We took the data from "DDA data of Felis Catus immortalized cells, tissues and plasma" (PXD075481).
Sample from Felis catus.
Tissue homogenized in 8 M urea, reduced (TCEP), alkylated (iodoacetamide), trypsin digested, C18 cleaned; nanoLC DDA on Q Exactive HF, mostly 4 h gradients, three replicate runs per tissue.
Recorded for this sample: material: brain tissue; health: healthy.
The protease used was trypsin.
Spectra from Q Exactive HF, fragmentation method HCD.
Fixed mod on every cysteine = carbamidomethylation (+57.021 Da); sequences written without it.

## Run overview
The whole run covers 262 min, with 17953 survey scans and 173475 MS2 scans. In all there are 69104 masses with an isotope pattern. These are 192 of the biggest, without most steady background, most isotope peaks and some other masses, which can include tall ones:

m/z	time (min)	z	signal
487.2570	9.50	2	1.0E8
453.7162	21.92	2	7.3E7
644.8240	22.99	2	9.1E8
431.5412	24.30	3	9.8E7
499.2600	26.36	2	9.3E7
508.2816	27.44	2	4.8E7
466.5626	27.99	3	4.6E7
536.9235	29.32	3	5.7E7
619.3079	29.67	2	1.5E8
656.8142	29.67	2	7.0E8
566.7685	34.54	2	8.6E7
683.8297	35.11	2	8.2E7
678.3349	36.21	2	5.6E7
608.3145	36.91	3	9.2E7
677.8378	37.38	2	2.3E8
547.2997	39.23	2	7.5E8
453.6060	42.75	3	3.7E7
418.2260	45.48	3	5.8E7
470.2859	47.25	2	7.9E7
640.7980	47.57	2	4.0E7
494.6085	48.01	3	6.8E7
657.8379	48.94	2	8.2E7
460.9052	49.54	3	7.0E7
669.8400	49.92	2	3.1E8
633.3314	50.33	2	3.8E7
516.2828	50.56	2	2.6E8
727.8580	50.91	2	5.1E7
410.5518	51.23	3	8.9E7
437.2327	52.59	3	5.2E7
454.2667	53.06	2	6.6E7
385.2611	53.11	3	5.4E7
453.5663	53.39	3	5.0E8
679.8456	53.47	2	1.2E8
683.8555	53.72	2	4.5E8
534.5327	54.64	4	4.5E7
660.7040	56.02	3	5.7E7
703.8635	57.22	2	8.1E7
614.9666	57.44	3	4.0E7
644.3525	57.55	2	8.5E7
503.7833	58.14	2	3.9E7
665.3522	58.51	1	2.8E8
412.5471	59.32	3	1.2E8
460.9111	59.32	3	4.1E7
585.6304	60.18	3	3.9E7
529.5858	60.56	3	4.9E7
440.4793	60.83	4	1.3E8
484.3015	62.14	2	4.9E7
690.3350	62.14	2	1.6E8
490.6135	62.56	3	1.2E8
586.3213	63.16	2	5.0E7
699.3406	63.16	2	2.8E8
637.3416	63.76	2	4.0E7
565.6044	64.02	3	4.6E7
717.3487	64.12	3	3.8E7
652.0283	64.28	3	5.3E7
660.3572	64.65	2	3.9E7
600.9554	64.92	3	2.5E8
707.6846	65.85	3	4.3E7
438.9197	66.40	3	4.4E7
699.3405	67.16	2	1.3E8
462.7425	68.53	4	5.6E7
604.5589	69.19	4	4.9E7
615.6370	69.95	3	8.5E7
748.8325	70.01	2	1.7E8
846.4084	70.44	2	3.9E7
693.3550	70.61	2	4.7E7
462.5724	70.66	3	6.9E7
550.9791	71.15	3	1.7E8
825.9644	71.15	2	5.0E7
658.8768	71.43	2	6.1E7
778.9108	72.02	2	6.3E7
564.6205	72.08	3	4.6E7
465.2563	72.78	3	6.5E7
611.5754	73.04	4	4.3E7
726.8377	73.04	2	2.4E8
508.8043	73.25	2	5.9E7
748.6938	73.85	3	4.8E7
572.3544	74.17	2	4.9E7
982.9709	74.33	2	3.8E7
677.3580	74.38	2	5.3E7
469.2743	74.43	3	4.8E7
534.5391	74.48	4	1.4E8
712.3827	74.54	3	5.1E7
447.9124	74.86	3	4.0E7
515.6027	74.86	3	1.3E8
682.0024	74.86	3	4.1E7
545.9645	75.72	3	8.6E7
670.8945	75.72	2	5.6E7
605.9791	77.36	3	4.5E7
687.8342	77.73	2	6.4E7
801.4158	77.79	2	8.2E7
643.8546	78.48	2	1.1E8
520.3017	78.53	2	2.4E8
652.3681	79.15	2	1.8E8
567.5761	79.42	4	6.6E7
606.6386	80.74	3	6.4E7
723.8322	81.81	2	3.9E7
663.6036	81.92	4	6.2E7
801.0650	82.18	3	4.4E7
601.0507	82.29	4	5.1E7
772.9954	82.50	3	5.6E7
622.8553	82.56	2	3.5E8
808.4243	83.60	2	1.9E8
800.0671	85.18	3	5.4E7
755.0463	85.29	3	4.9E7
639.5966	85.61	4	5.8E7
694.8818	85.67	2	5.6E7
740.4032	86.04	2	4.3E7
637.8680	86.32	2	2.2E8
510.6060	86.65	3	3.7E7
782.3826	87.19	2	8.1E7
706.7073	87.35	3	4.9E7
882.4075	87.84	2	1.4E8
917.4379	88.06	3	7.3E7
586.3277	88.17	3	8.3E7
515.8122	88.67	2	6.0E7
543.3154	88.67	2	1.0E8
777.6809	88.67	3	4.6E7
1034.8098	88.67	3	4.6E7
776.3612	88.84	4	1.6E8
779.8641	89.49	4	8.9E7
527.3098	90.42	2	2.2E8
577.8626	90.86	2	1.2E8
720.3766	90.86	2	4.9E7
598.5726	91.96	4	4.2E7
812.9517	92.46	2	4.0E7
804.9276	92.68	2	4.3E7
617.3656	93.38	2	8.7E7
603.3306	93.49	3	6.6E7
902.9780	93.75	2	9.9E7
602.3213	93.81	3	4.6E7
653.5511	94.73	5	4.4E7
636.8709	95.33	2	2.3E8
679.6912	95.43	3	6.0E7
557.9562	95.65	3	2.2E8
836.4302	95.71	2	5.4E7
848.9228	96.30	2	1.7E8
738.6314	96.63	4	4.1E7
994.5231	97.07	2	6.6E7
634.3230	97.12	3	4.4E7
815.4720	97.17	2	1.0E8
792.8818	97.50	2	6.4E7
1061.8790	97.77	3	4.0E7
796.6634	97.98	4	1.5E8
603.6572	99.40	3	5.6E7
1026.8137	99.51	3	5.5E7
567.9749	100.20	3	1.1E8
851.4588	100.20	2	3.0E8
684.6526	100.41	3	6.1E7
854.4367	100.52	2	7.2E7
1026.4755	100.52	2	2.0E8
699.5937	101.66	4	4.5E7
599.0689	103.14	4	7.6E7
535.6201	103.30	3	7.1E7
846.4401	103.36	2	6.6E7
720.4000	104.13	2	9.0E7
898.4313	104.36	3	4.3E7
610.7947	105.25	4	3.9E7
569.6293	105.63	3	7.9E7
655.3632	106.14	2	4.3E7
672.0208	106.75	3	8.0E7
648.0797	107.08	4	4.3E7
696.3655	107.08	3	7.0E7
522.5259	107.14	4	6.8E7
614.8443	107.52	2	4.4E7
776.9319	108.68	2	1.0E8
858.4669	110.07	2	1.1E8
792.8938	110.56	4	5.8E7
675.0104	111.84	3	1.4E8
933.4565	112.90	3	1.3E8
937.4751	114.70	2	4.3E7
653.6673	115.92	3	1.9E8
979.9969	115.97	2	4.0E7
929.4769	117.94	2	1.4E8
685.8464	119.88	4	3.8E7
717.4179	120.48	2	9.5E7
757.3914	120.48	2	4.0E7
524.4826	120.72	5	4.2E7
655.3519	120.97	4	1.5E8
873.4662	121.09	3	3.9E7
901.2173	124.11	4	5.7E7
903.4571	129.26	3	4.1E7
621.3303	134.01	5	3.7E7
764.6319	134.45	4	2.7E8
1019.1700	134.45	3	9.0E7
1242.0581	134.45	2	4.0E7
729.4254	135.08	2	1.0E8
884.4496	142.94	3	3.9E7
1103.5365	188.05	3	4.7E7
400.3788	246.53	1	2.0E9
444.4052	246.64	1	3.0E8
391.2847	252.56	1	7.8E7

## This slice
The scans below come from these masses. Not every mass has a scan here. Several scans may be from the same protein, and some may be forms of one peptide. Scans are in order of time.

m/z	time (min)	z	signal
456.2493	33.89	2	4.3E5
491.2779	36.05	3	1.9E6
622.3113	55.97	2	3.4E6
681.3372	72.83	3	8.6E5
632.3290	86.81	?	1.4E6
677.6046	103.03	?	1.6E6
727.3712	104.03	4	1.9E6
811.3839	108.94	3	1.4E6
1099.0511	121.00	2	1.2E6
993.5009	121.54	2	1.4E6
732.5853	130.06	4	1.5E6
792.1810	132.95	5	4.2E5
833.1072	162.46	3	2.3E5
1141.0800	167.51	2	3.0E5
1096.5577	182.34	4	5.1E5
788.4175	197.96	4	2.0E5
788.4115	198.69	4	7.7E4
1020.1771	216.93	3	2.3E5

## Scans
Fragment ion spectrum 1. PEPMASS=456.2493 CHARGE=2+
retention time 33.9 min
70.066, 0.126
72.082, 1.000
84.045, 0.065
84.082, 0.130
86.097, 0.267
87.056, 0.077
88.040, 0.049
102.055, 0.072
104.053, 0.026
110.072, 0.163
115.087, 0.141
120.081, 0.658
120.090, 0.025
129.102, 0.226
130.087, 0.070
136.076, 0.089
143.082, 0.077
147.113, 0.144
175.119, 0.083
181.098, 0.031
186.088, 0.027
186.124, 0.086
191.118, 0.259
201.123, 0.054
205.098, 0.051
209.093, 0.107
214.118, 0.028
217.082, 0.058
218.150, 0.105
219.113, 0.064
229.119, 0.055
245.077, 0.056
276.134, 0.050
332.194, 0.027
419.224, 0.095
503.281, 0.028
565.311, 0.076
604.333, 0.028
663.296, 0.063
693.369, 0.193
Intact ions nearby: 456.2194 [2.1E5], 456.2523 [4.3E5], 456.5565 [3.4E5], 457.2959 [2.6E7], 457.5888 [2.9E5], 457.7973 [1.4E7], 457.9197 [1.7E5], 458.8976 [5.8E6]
Matched peaks: y1 175.12, y5 565.31, y7 693.37, b2 219.11, b3 276.13, a2 191.12, internal-GAG 186.09, internal-FG 205.10, V immonium 72.08, F immonium 120.08, Y immonium 136.08
Peptide call: AFGAGVAYR [0.85]; else something unlisted [0.15]
Source protein: Fibronectin type III and SPRY domain-containing protein 1 (FSD1, A0ABI8AQU7)

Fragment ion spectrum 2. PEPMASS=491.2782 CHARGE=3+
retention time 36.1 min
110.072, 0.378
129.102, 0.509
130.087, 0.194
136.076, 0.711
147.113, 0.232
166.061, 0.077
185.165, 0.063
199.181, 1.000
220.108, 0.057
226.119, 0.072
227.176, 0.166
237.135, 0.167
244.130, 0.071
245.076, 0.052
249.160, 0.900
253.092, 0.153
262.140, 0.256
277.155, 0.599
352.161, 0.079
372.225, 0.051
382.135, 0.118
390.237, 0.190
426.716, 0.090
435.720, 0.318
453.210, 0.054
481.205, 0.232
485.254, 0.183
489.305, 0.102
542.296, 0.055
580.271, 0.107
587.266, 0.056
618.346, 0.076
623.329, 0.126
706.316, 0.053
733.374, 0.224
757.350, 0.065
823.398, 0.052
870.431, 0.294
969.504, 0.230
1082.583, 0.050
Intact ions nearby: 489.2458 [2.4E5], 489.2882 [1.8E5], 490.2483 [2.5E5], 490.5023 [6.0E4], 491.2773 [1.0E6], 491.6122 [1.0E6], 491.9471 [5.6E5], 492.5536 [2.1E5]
Matched peaks: y1 147.11, y2 262.14, y4 489.31, y5 618.35, y6 733.37, y7 870.43, y7 2+ 435.72, y8 969.50, y8 2+ 485.25, y10 2+ 623.33, b2 227.18, b3 390.24, b9 1082.58, y1-H2O 129.10, y1-NH3 130.09, y2-H2O 244.13, y7-H2O 2+ 426.72, b3-H2O 372.23, a2 199.18, internal-VH 237.14, internal-DE 245.08, internal-IY-CO 249.16, internal-HD 253.09, internal-IY 277.16, internal-VHD 352.16, internal-HDE 382.14, internal-VHDE 481.21, H immonium 110.07, Y immonium 136.08
Peptide call: IIYIVHDEVKDK [0.99]
Source protein: Proteasome subunit alpha type (PSMA3, A0A337SD26)

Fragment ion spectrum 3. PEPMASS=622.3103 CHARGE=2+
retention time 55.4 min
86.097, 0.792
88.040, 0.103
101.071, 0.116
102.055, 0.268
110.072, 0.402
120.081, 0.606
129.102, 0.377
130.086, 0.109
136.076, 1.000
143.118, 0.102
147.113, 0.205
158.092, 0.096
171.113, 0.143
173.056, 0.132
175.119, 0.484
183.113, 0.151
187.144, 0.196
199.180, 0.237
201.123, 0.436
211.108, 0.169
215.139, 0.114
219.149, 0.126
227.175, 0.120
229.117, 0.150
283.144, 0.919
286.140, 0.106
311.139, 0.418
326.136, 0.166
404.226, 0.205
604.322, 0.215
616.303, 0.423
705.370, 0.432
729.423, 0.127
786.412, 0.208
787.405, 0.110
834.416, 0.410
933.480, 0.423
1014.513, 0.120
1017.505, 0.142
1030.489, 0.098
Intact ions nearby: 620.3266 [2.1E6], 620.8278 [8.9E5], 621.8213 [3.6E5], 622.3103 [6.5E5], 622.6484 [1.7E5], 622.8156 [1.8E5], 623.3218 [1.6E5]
Matched peaks: y1 175.12, y6 604.32, y7 705.37, y8 834.42, y9 933.48, b2 311.14, y1-NH3 158.09, a2 283.14, internal-AV-CO 143.12, internal-AV 171.11, internal-VE-CO 201.12, internal-VE-H2O 211.11, internal-VE 229.12, E immonium 102.06, F immonium 120.08, Y immonium 136.08
Peptide call: YFVETGAMAVR [0.99]
Source protein: T-complex protein 1 subunit alpha (TCP1, A0ABI7Z4U7)

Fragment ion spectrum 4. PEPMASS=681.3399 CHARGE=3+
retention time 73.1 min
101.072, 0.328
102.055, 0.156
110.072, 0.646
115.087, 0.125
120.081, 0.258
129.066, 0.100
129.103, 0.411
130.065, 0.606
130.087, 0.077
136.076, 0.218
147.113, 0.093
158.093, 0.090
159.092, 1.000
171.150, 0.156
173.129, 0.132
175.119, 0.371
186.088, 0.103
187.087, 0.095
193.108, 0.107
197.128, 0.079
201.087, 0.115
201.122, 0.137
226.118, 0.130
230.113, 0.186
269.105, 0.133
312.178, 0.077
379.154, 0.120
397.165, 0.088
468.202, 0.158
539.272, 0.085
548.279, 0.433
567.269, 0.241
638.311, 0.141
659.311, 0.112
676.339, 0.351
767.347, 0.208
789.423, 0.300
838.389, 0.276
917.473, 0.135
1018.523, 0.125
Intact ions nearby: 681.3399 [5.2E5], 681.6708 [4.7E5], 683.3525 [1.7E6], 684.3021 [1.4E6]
Matched peaks: y1 175.12, y6 548.28, y7 676.34, y8 789.42, y9 917.47, y10 1018.52, b2 269.11, b3 397.17, b4 468.20, b5 567.27, b6 638.31, b7 767.35, b8 838.39, y1-NH3 158.09, y7-NH3 659.31, b3-H2O 379.15, a5 539.27, internal-QG 186.09, internal-AE 201.09, internal-TQ 230.11, Q immonium 101.07, E immonium 102.06, H immonium 110.07, W immonium 159.09
Peptide call: HMQAVAEAWTQLQGSSAAR [0.99]
Source protein: Spectrin beta chain (SPTBN2, A0ABI8ASC8)

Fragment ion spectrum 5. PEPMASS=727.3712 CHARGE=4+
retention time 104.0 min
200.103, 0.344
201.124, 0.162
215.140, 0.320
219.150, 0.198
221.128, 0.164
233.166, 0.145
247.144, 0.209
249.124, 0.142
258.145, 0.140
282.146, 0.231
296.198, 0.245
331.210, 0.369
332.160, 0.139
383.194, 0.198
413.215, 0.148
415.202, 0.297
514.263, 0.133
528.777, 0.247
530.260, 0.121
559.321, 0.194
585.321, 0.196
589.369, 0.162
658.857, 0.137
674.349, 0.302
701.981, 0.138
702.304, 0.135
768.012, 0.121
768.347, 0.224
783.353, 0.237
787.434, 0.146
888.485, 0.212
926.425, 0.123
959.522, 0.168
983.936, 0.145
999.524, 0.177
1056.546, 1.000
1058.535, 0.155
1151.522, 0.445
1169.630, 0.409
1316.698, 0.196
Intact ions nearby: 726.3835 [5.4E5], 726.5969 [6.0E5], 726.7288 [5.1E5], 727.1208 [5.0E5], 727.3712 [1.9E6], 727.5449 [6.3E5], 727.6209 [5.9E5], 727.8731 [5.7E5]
Matched peaks: y5 589.37, y9 999.52, y10 1056.55, y10 2+ 528.78, y11 1169.63, y11 2+ 585.32, y12 1316.70, y12 2+ 658.86, b7-H2O 783.35
Peptide call: EADLDKEFQLPTTTFIGGSEHTLSLR at M+1 [0.55]; else something unlisted [0.45]
Source protein: oxoglutarate dehydrogenase (succinyl-transferring) (OGDHL, A0ABI7WQU9), if the peptide is right

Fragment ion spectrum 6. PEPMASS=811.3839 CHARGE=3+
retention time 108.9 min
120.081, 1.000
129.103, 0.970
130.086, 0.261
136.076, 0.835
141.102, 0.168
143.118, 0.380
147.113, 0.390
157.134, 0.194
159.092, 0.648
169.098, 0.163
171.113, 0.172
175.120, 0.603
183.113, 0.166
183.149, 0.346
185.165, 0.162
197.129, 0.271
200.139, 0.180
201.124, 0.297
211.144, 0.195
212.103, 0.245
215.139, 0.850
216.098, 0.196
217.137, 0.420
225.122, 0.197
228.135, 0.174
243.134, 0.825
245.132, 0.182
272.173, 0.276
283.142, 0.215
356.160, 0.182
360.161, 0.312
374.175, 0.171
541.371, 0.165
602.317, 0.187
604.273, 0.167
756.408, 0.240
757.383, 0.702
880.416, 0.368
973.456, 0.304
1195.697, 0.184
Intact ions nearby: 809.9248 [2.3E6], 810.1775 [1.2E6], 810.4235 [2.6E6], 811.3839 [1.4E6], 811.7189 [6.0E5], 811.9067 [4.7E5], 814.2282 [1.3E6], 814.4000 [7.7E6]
Matched peaks: y1 175.12, y2 272.17, y6 756.41, y13 2+ 757.38, y15 2+ 880.42, y16 2+ 973.46, b2 243.13, b3 374.18, b2-H2O 225.12, a2 215.14, W immonium 159.09
Peptide call: ELMLWMDGVNLQMDAQERPR [0.90]
Source protein: Spectrin beta chain (SPTBN2, A0ABI8ASC8)

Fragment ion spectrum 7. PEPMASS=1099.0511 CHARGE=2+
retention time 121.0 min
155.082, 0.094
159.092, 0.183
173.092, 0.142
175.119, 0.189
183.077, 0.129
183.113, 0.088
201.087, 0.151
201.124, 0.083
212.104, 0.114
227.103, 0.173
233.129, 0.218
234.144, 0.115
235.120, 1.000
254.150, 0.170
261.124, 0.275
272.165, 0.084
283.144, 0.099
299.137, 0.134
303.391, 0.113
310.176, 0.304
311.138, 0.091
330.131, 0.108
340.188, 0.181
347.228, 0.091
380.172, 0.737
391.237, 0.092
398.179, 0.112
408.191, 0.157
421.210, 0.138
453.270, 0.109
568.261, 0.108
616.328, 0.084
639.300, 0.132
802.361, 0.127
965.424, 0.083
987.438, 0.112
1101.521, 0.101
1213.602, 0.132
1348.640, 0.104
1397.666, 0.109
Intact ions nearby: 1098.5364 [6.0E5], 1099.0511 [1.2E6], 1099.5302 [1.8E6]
Matched peaks: y3 391.24, y13 1397.67, b2 201.12, b3 272.17, b2-H2O 183.11, b3-H2O 254.15, W immonium 159.09
Peptide call: LSAASAWLEDEGFGATTVMLK [0.60]; else something unlisted [0.40]
Source protein: Hypoxia up-regulated protein 1 (HYOU1, A0ABI7ZPE1), if the peptide is right
Further peaks fit a co-eluting peptide: HPYFYAPELLYYAEEYK (2+), giving b2 235.12, y2 310.18, y4 568.26, y5 639.30, y6 802.36, y7 965.42

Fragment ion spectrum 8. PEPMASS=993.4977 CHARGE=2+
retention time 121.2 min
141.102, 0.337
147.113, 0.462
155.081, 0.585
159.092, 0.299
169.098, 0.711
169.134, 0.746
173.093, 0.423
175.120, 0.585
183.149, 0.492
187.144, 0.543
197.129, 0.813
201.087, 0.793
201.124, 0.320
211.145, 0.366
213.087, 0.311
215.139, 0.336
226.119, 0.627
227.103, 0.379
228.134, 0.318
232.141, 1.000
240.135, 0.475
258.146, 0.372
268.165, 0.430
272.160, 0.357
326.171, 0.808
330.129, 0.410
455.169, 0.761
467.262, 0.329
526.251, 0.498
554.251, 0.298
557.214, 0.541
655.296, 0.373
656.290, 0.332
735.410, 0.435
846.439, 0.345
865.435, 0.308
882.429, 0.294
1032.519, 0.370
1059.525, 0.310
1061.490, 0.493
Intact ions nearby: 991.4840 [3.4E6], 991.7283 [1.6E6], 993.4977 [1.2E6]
Matched peaks: y1 147.11, b2 215.14, b3 272.16, b2-H2O 197.13, b6-H2O 467.26, a2 187.14, W immonium 159.09
Peptide call: TLGAAAAGPELAELQEMWK [0.50]; else something unlisted [0.50]
Source protein: Spectrin beta chain (SPTBN2, A0ABI8ASC8), if the peptide is right

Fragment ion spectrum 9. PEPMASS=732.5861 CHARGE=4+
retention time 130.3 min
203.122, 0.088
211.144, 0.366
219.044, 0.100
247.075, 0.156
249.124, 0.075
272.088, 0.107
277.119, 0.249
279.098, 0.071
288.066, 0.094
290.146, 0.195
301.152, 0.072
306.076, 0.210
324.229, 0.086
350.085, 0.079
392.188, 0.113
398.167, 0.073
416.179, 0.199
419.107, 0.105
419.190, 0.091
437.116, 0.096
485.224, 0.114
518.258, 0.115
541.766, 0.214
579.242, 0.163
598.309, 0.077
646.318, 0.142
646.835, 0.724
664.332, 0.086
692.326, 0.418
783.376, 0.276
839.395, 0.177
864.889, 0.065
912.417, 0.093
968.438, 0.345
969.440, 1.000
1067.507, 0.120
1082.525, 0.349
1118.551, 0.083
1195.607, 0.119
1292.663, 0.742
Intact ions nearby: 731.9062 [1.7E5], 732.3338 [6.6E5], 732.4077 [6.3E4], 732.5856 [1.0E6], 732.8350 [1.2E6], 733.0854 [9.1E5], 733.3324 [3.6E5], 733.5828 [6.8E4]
Matched peaks: none made
Peptide call: unassigned

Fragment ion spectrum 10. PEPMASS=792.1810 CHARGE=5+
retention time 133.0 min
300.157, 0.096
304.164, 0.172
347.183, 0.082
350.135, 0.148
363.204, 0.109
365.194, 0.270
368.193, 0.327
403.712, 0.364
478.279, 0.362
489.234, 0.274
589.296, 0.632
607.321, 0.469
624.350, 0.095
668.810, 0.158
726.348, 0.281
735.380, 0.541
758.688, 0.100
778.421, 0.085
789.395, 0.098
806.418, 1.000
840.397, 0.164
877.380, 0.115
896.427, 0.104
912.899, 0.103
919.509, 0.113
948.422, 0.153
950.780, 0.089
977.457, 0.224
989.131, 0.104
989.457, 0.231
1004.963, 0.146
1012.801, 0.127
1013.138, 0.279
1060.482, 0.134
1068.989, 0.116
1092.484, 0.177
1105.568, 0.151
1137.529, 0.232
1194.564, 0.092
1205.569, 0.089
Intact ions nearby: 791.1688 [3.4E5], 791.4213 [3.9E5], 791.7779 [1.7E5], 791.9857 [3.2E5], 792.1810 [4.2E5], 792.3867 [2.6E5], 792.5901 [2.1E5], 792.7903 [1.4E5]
Matched peaks: y3 363.20, y5 589.30, y6 726.35, y7 840.40, y8 977.46, y8 2+ 489.23, y9 1092.48, y10 1205.57, y11 2+ 668.81, y15 2+ 877.38, y16 2+ 912.90, y17 2+ 948.42, y18 2+ 1004.96, y19 2+ 1068.99, y20 2+ 1137.53, y20 3+ 758.69, y24 3+ 896.43, y25 3+ 950.78, y26 3+ 989.13, y27 3+ 1012.80, b3 365.19, b4 478.28, b5 607.32, b5 2+ 304.16, b6 735.38, b6 2+ 368.19, b7 806.42, b7 2+ 403.71, b8 919.51, b10 1105.57, y19-NH3 2+ 1060.48, b3-H2O 347.18, b7-NH3 789.40, a7 778.42, internal-LAD 300.16, internal-ADY 350.14, y26 3+ 13C 989.46, y27 3+ 13C 1013.14
Peptide call: HQVLEQALADYAQTIHQLAASSQDMIDHNHPESTR at M+2 [0.80]; else HQVLEQALADYAQ[Deamidated]TIHQLAASSQDMIDHNHPESTR at M+1 [0.15]
Source protein: Spectrin beta chain (SPTBN2, A0ABI8ASC8)

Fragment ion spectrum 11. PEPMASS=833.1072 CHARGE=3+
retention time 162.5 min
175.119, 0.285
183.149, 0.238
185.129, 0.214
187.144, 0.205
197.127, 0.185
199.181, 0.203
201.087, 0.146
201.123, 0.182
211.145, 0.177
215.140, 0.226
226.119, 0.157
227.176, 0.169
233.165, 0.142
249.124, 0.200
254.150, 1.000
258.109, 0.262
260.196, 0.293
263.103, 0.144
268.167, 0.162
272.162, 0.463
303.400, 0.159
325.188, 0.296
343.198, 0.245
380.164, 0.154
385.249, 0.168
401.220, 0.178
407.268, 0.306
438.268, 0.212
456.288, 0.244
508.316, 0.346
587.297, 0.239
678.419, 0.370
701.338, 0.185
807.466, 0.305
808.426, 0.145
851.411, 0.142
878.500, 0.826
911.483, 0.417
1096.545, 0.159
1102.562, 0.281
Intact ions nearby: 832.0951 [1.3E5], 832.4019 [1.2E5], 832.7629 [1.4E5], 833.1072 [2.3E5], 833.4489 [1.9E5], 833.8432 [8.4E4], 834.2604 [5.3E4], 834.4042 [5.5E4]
Matched peaks: y2 260.20, y3 407.27, y4 508.32, y6 678.42, y7 807.47, y8 878.50, b3 272.16, b4 385.25, b5 456.29, b3-H2O 254.15, b5-H2O 438.27, internal-LA 185.13, internal-TL-CO 187.14, internal-TL-H2O 197.13, internal-LL-CO 199.18, internal-AE 201.09, internal-TL 215.14, internal-LL 227.18, internal-TF 249.12, internal-AEG 258.11, internal-FD 263.10
Peptide call: GTLLALTENNFDDTIAEGITFIK at M+1 [0.75]; else GTLLALTENN[Deamidated]FDDTIAEGITFIK [0.05]; else GTLLALTEN[Deamidated]NFDDTIAEGITFIK [0.05]
Source protein: protein disulfide-isomerase (TXNDC5, A0ABI7XHH0)

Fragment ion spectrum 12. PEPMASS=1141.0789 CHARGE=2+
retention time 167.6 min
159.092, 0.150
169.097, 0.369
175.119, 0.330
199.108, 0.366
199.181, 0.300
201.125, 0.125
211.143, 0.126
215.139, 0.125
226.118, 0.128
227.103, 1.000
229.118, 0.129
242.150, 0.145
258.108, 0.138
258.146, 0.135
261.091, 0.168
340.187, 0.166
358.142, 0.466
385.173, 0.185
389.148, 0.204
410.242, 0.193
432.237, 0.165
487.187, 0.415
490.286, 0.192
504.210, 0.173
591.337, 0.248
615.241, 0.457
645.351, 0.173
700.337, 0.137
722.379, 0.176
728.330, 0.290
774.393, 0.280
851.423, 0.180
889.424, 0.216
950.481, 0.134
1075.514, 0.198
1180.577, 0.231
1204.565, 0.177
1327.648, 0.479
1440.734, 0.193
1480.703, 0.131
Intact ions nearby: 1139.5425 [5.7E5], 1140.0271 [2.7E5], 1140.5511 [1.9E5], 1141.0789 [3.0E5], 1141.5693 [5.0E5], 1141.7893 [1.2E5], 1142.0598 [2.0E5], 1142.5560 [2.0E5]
Matched peaks: y4 490.29, y5 591.34, y6 722.38, y7 851.42, y8 950.48, y10 1180.58, y11 1327.65, y12 1440.73, y2-H2O 258.15, y18-H2O 2+ 1075.51, a2 199.18, internal-IPE 340.19, internal-PEM 358.14, internal-MEQ 389.15, internal-PEME 487.19, internal-PEMEQI 728.33
Peptide call: LIPEMEQIFTEVEMTTLEK [0.90]
Source protein: Hypoxia up-regulated protein 1 (HYOU1, A0ABI7ZPE1)

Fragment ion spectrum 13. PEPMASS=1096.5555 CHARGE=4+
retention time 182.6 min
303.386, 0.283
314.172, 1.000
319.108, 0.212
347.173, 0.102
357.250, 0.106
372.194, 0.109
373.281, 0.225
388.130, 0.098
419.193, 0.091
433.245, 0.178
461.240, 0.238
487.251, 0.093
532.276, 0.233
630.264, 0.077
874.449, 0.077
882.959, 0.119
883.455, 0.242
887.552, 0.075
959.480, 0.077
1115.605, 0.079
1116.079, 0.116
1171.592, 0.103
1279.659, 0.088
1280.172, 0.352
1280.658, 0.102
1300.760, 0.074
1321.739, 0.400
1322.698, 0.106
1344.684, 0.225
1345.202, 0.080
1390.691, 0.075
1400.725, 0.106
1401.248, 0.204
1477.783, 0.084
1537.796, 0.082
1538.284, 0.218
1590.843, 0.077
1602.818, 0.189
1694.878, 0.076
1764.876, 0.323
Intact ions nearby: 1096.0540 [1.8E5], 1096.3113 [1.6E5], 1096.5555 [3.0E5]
Matched peaks: y3 373.28, y8 887.55, y20 2+ 1116.08, y23 2+ 1280.17, y24 2+ 1344.68, y25 2+ 1401.25, y27 2+ 1537.80, b3 314.17, b4 461.24, b5 532.28, y21-NH3 2+ 1171.59, a4 433.25, internal-CSA 319.11, internal-FAQ 347.17
Peptide call: AELFAQSCSALESWLESLQAQ[Deamidated]LHSDDYGKDLTSVNILLK at M+2 [0.45]; else AELFAQSCSALESWLESLQAQLHSDDYGKDLTSVN[Deamidated]ILLK at M+2 [0.30]; else AELFAQSCSALESWLESLQ[Deamidated]AQLHSDDYGKDLTSVNILLK at M+2 [0.10]; else something unlisted [0.15]
Source protein: Spectrin beta chain (SPTBN2, A0ABI8ASC8)

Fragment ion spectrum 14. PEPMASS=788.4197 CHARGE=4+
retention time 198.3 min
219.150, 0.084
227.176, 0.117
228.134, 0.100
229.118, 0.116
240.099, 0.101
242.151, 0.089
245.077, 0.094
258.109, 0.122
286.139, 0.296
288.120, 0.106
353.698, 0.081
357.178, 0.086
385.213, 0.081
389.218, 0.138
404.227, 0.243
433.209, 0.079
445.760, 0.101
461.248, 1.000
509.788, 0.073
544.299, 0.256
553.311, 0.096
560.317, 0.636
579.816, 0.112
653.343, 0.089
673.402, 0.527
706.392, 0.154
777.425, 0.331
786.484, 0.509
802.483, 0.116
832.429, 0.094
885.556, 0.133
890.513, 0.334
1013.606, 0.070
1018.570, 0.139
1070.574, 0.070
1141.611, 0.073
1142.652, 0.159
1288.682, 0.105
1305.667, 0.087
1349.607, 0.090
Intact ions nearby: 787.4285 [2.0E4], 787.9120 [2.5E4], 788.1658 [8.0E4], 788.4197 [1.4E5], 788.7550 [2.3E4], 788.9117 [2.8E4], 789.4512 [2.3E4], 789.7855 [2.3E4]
Matched peaks: y4 404.23, y5 461.25, y6 560.32, y7 673.40, y8 786.48, y9 885.56, y10 1013.61, y11 1142.65, b7 706.39, b8 777.43, b9 890.51, b10 1018.57, b13 1305.67, internal-IL 227.18, internal-VQ 228.13, internal-LD 229.12, internal-EQ-H2O 240.10, internal-LQ 242.15, internal-DE 245.08, internal-EQ 258.11, internal-SAE 288.12, internal-VEQ 357.18
Peptide call: VPGPVQQALQSAEMNLDEVEQVILVGGATR at M+2 [0.85]; else something unlisted [0.15]
Source protein: Hypoxia up-regulated protein 1 (HYOU1, A0ABI7ZPE1)

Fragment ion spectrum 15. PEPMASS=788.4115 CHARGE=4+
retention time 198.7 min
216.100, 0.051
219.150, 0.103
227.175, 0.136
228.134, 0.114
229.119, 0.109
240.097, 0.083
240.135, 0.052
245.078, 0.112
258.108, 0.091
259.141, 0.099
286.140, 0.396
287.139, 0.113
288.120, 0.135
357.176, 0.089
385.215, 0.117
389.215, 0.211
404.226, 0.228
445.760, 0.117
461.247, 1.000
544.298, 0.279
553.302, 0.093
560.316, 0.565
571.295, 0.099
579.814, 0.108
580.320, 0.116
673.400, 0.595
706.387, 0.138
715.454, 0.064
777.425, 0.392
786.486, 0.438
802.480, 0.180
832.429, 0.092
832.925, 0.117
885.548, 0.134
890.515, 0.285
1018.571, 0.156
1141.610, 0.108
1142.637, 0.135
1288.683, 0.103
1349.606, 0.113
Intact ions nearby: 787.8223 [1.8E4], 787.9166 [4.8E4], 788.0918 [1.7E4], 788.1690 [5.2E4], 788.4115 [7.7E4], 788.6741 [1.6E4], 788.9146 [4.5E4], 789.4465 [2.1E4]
Matched peaks: y4 404.23, y5 461.25, y6 560.32, y7 673.40, y8 786.49, y9 885.55, b7 706.39, b8 777.43, b9 890.52, b10 1018.57, y2-NH3 259.14, internal-QS 216.10, internal-IL 227.18, internal-VQ 228.13, internal-LD 229.12, internal-EQ-H2O 240.10, internal-DE 245.08, internal-EQ 258.11, internal-SAE 288.12, internal-VEQ 357.18
Peptide call: VPGPVQQALQSAEMNLDEVEQVILVGGATR at M+2 [0.55]; else VPGPVQQALQSAEMN[Deamidated]LDEVEQVILVGGATR at M+1 [0.35]
Source protein: Hypoxia up-regulated protein 1 (HYOU1, A0ABI7ZPE1)

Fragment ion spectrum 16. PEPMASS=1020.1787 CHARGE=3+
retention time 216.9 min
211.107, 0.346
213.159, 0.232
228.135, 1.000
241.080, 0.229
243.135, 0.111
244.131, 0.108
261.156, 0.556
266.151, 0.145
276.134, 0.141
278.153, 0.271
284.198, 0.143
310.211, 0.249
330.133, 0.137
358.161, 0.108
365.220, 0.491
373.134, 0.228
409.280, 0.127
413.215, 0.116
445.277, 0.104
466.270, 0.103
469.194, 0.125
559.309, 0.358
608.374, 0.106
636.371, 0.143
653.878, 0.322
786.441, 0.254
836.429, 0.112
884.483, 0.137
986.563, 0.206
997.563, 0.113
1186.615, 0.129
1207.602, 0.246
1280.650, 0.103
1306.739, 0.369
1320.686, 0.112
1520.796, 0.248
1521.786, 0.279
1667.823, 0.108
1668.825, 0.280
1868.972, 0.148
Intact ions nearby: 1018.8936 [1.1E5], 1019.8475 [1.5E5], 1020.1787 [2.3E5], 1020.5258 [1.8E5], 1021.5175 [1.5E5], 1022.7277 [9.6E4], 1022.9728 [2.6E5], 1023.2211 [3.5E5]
Matched peaks: y2 278.15, y7 836.43, y10 1207.60, y11 1320.69, y13 1520.80, b2 228.14, b2-NH3 211.11, internal-EDL 358.16, internal-QED 373.13
Peptide call: VQEDLEAEFQSLFSLLEELKEGMLMK at M+2 [0.50]; else VQEDLEAEFQ[Deamidated]SLFSLLEELKEGMLMK at M+1 [0.05]; else something unlisted [0.45]
Source protein: Fibronectin type III and SPRY domain-containing protein 1 (FSD1, A0ABI8AQU7), if the peptide is right

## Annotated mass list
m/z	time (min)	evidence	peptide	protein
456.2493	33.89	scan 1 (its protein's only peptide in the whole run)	AFGAGVAYR	FSD1 (rests on one peptide)
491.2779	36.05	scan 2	IIYIVHDEVKDK	PSMA3
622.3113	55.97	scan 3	YFVETGAMAVR	TCP1
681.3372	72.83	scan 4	HMQAVAEAWTQLQGSSAAR	SPTBN2
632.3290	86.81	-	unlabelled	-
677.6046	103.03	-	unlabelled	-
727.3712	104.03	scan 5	EADLDKEFQLPTTTFIGGSEHTLSLR at M+1 (uncertain)	OGDHL, if the peptide is right
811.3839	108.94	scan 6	ELMLWMDGVNLQMDAQERPR	SPTBN2
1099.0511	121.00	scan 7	LSAASAWLEDEGFGATTVMLK (uncertain)	HYOU1, if the peptide is right
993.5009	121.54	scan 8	TLGAAAAGPELAELQEMWK (uncertain)	SPTBN2, if the peptide is right
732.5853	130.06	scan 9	unlabelled	-
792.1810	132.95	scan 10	HQVLEQALADYAQTIHQLAASSQDMIDHNHPESTR at M+2 (uncertain)	SPTBN2
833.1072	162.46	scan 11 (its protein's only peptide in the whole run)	GTLLALTENNFDDTIAEGITFIK at M+1 (uncertain)	TXNDC5 (rests on one peptide)
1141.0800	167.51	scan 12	LIPEMEQIFTEVEMTTLEK	HYOU1
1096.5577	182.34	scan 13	AELFAQSCSALESWLESLQAQ[Deamidated]LHSDDYGKDLTSVNILLK at M+2 (uncertain)	SPTBN2
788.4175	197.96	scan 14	VPGPVQQALQSAEMNLDEVEQVILVGGATR at M+2	HYOU1
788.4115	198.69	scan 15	VPGPVQQALQSAEMNLDEVEQVILVGGATR at M+2 (uncertain)	HYOU1
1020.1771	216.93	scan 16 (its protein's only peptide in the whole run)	VQEDLEAEFQSLFSLLEELKEGMLMK at M+2 (uncertain)	FSD1, if the peptide is right (rests on one peptide)

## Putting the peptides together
- Scans 4, 6, 10 and 13: 4 peptides of Spectrin beta chain (SPTBN2, A0ABI8ASC8). These scans cover residues 1409-1447, 1654-1688, 1905-1923 and 1942-1961 of its 2414 residues. Scan 8 may belong here too.
- Scans 12, 14 and 15: 2 peptides of Hypoxia up-regulated protein 1 (HYOU1, A0ABI7ZPE1). These scans cover residues 359-388 and 841-859 of its 1000 residues. Scan 7 may belong here too.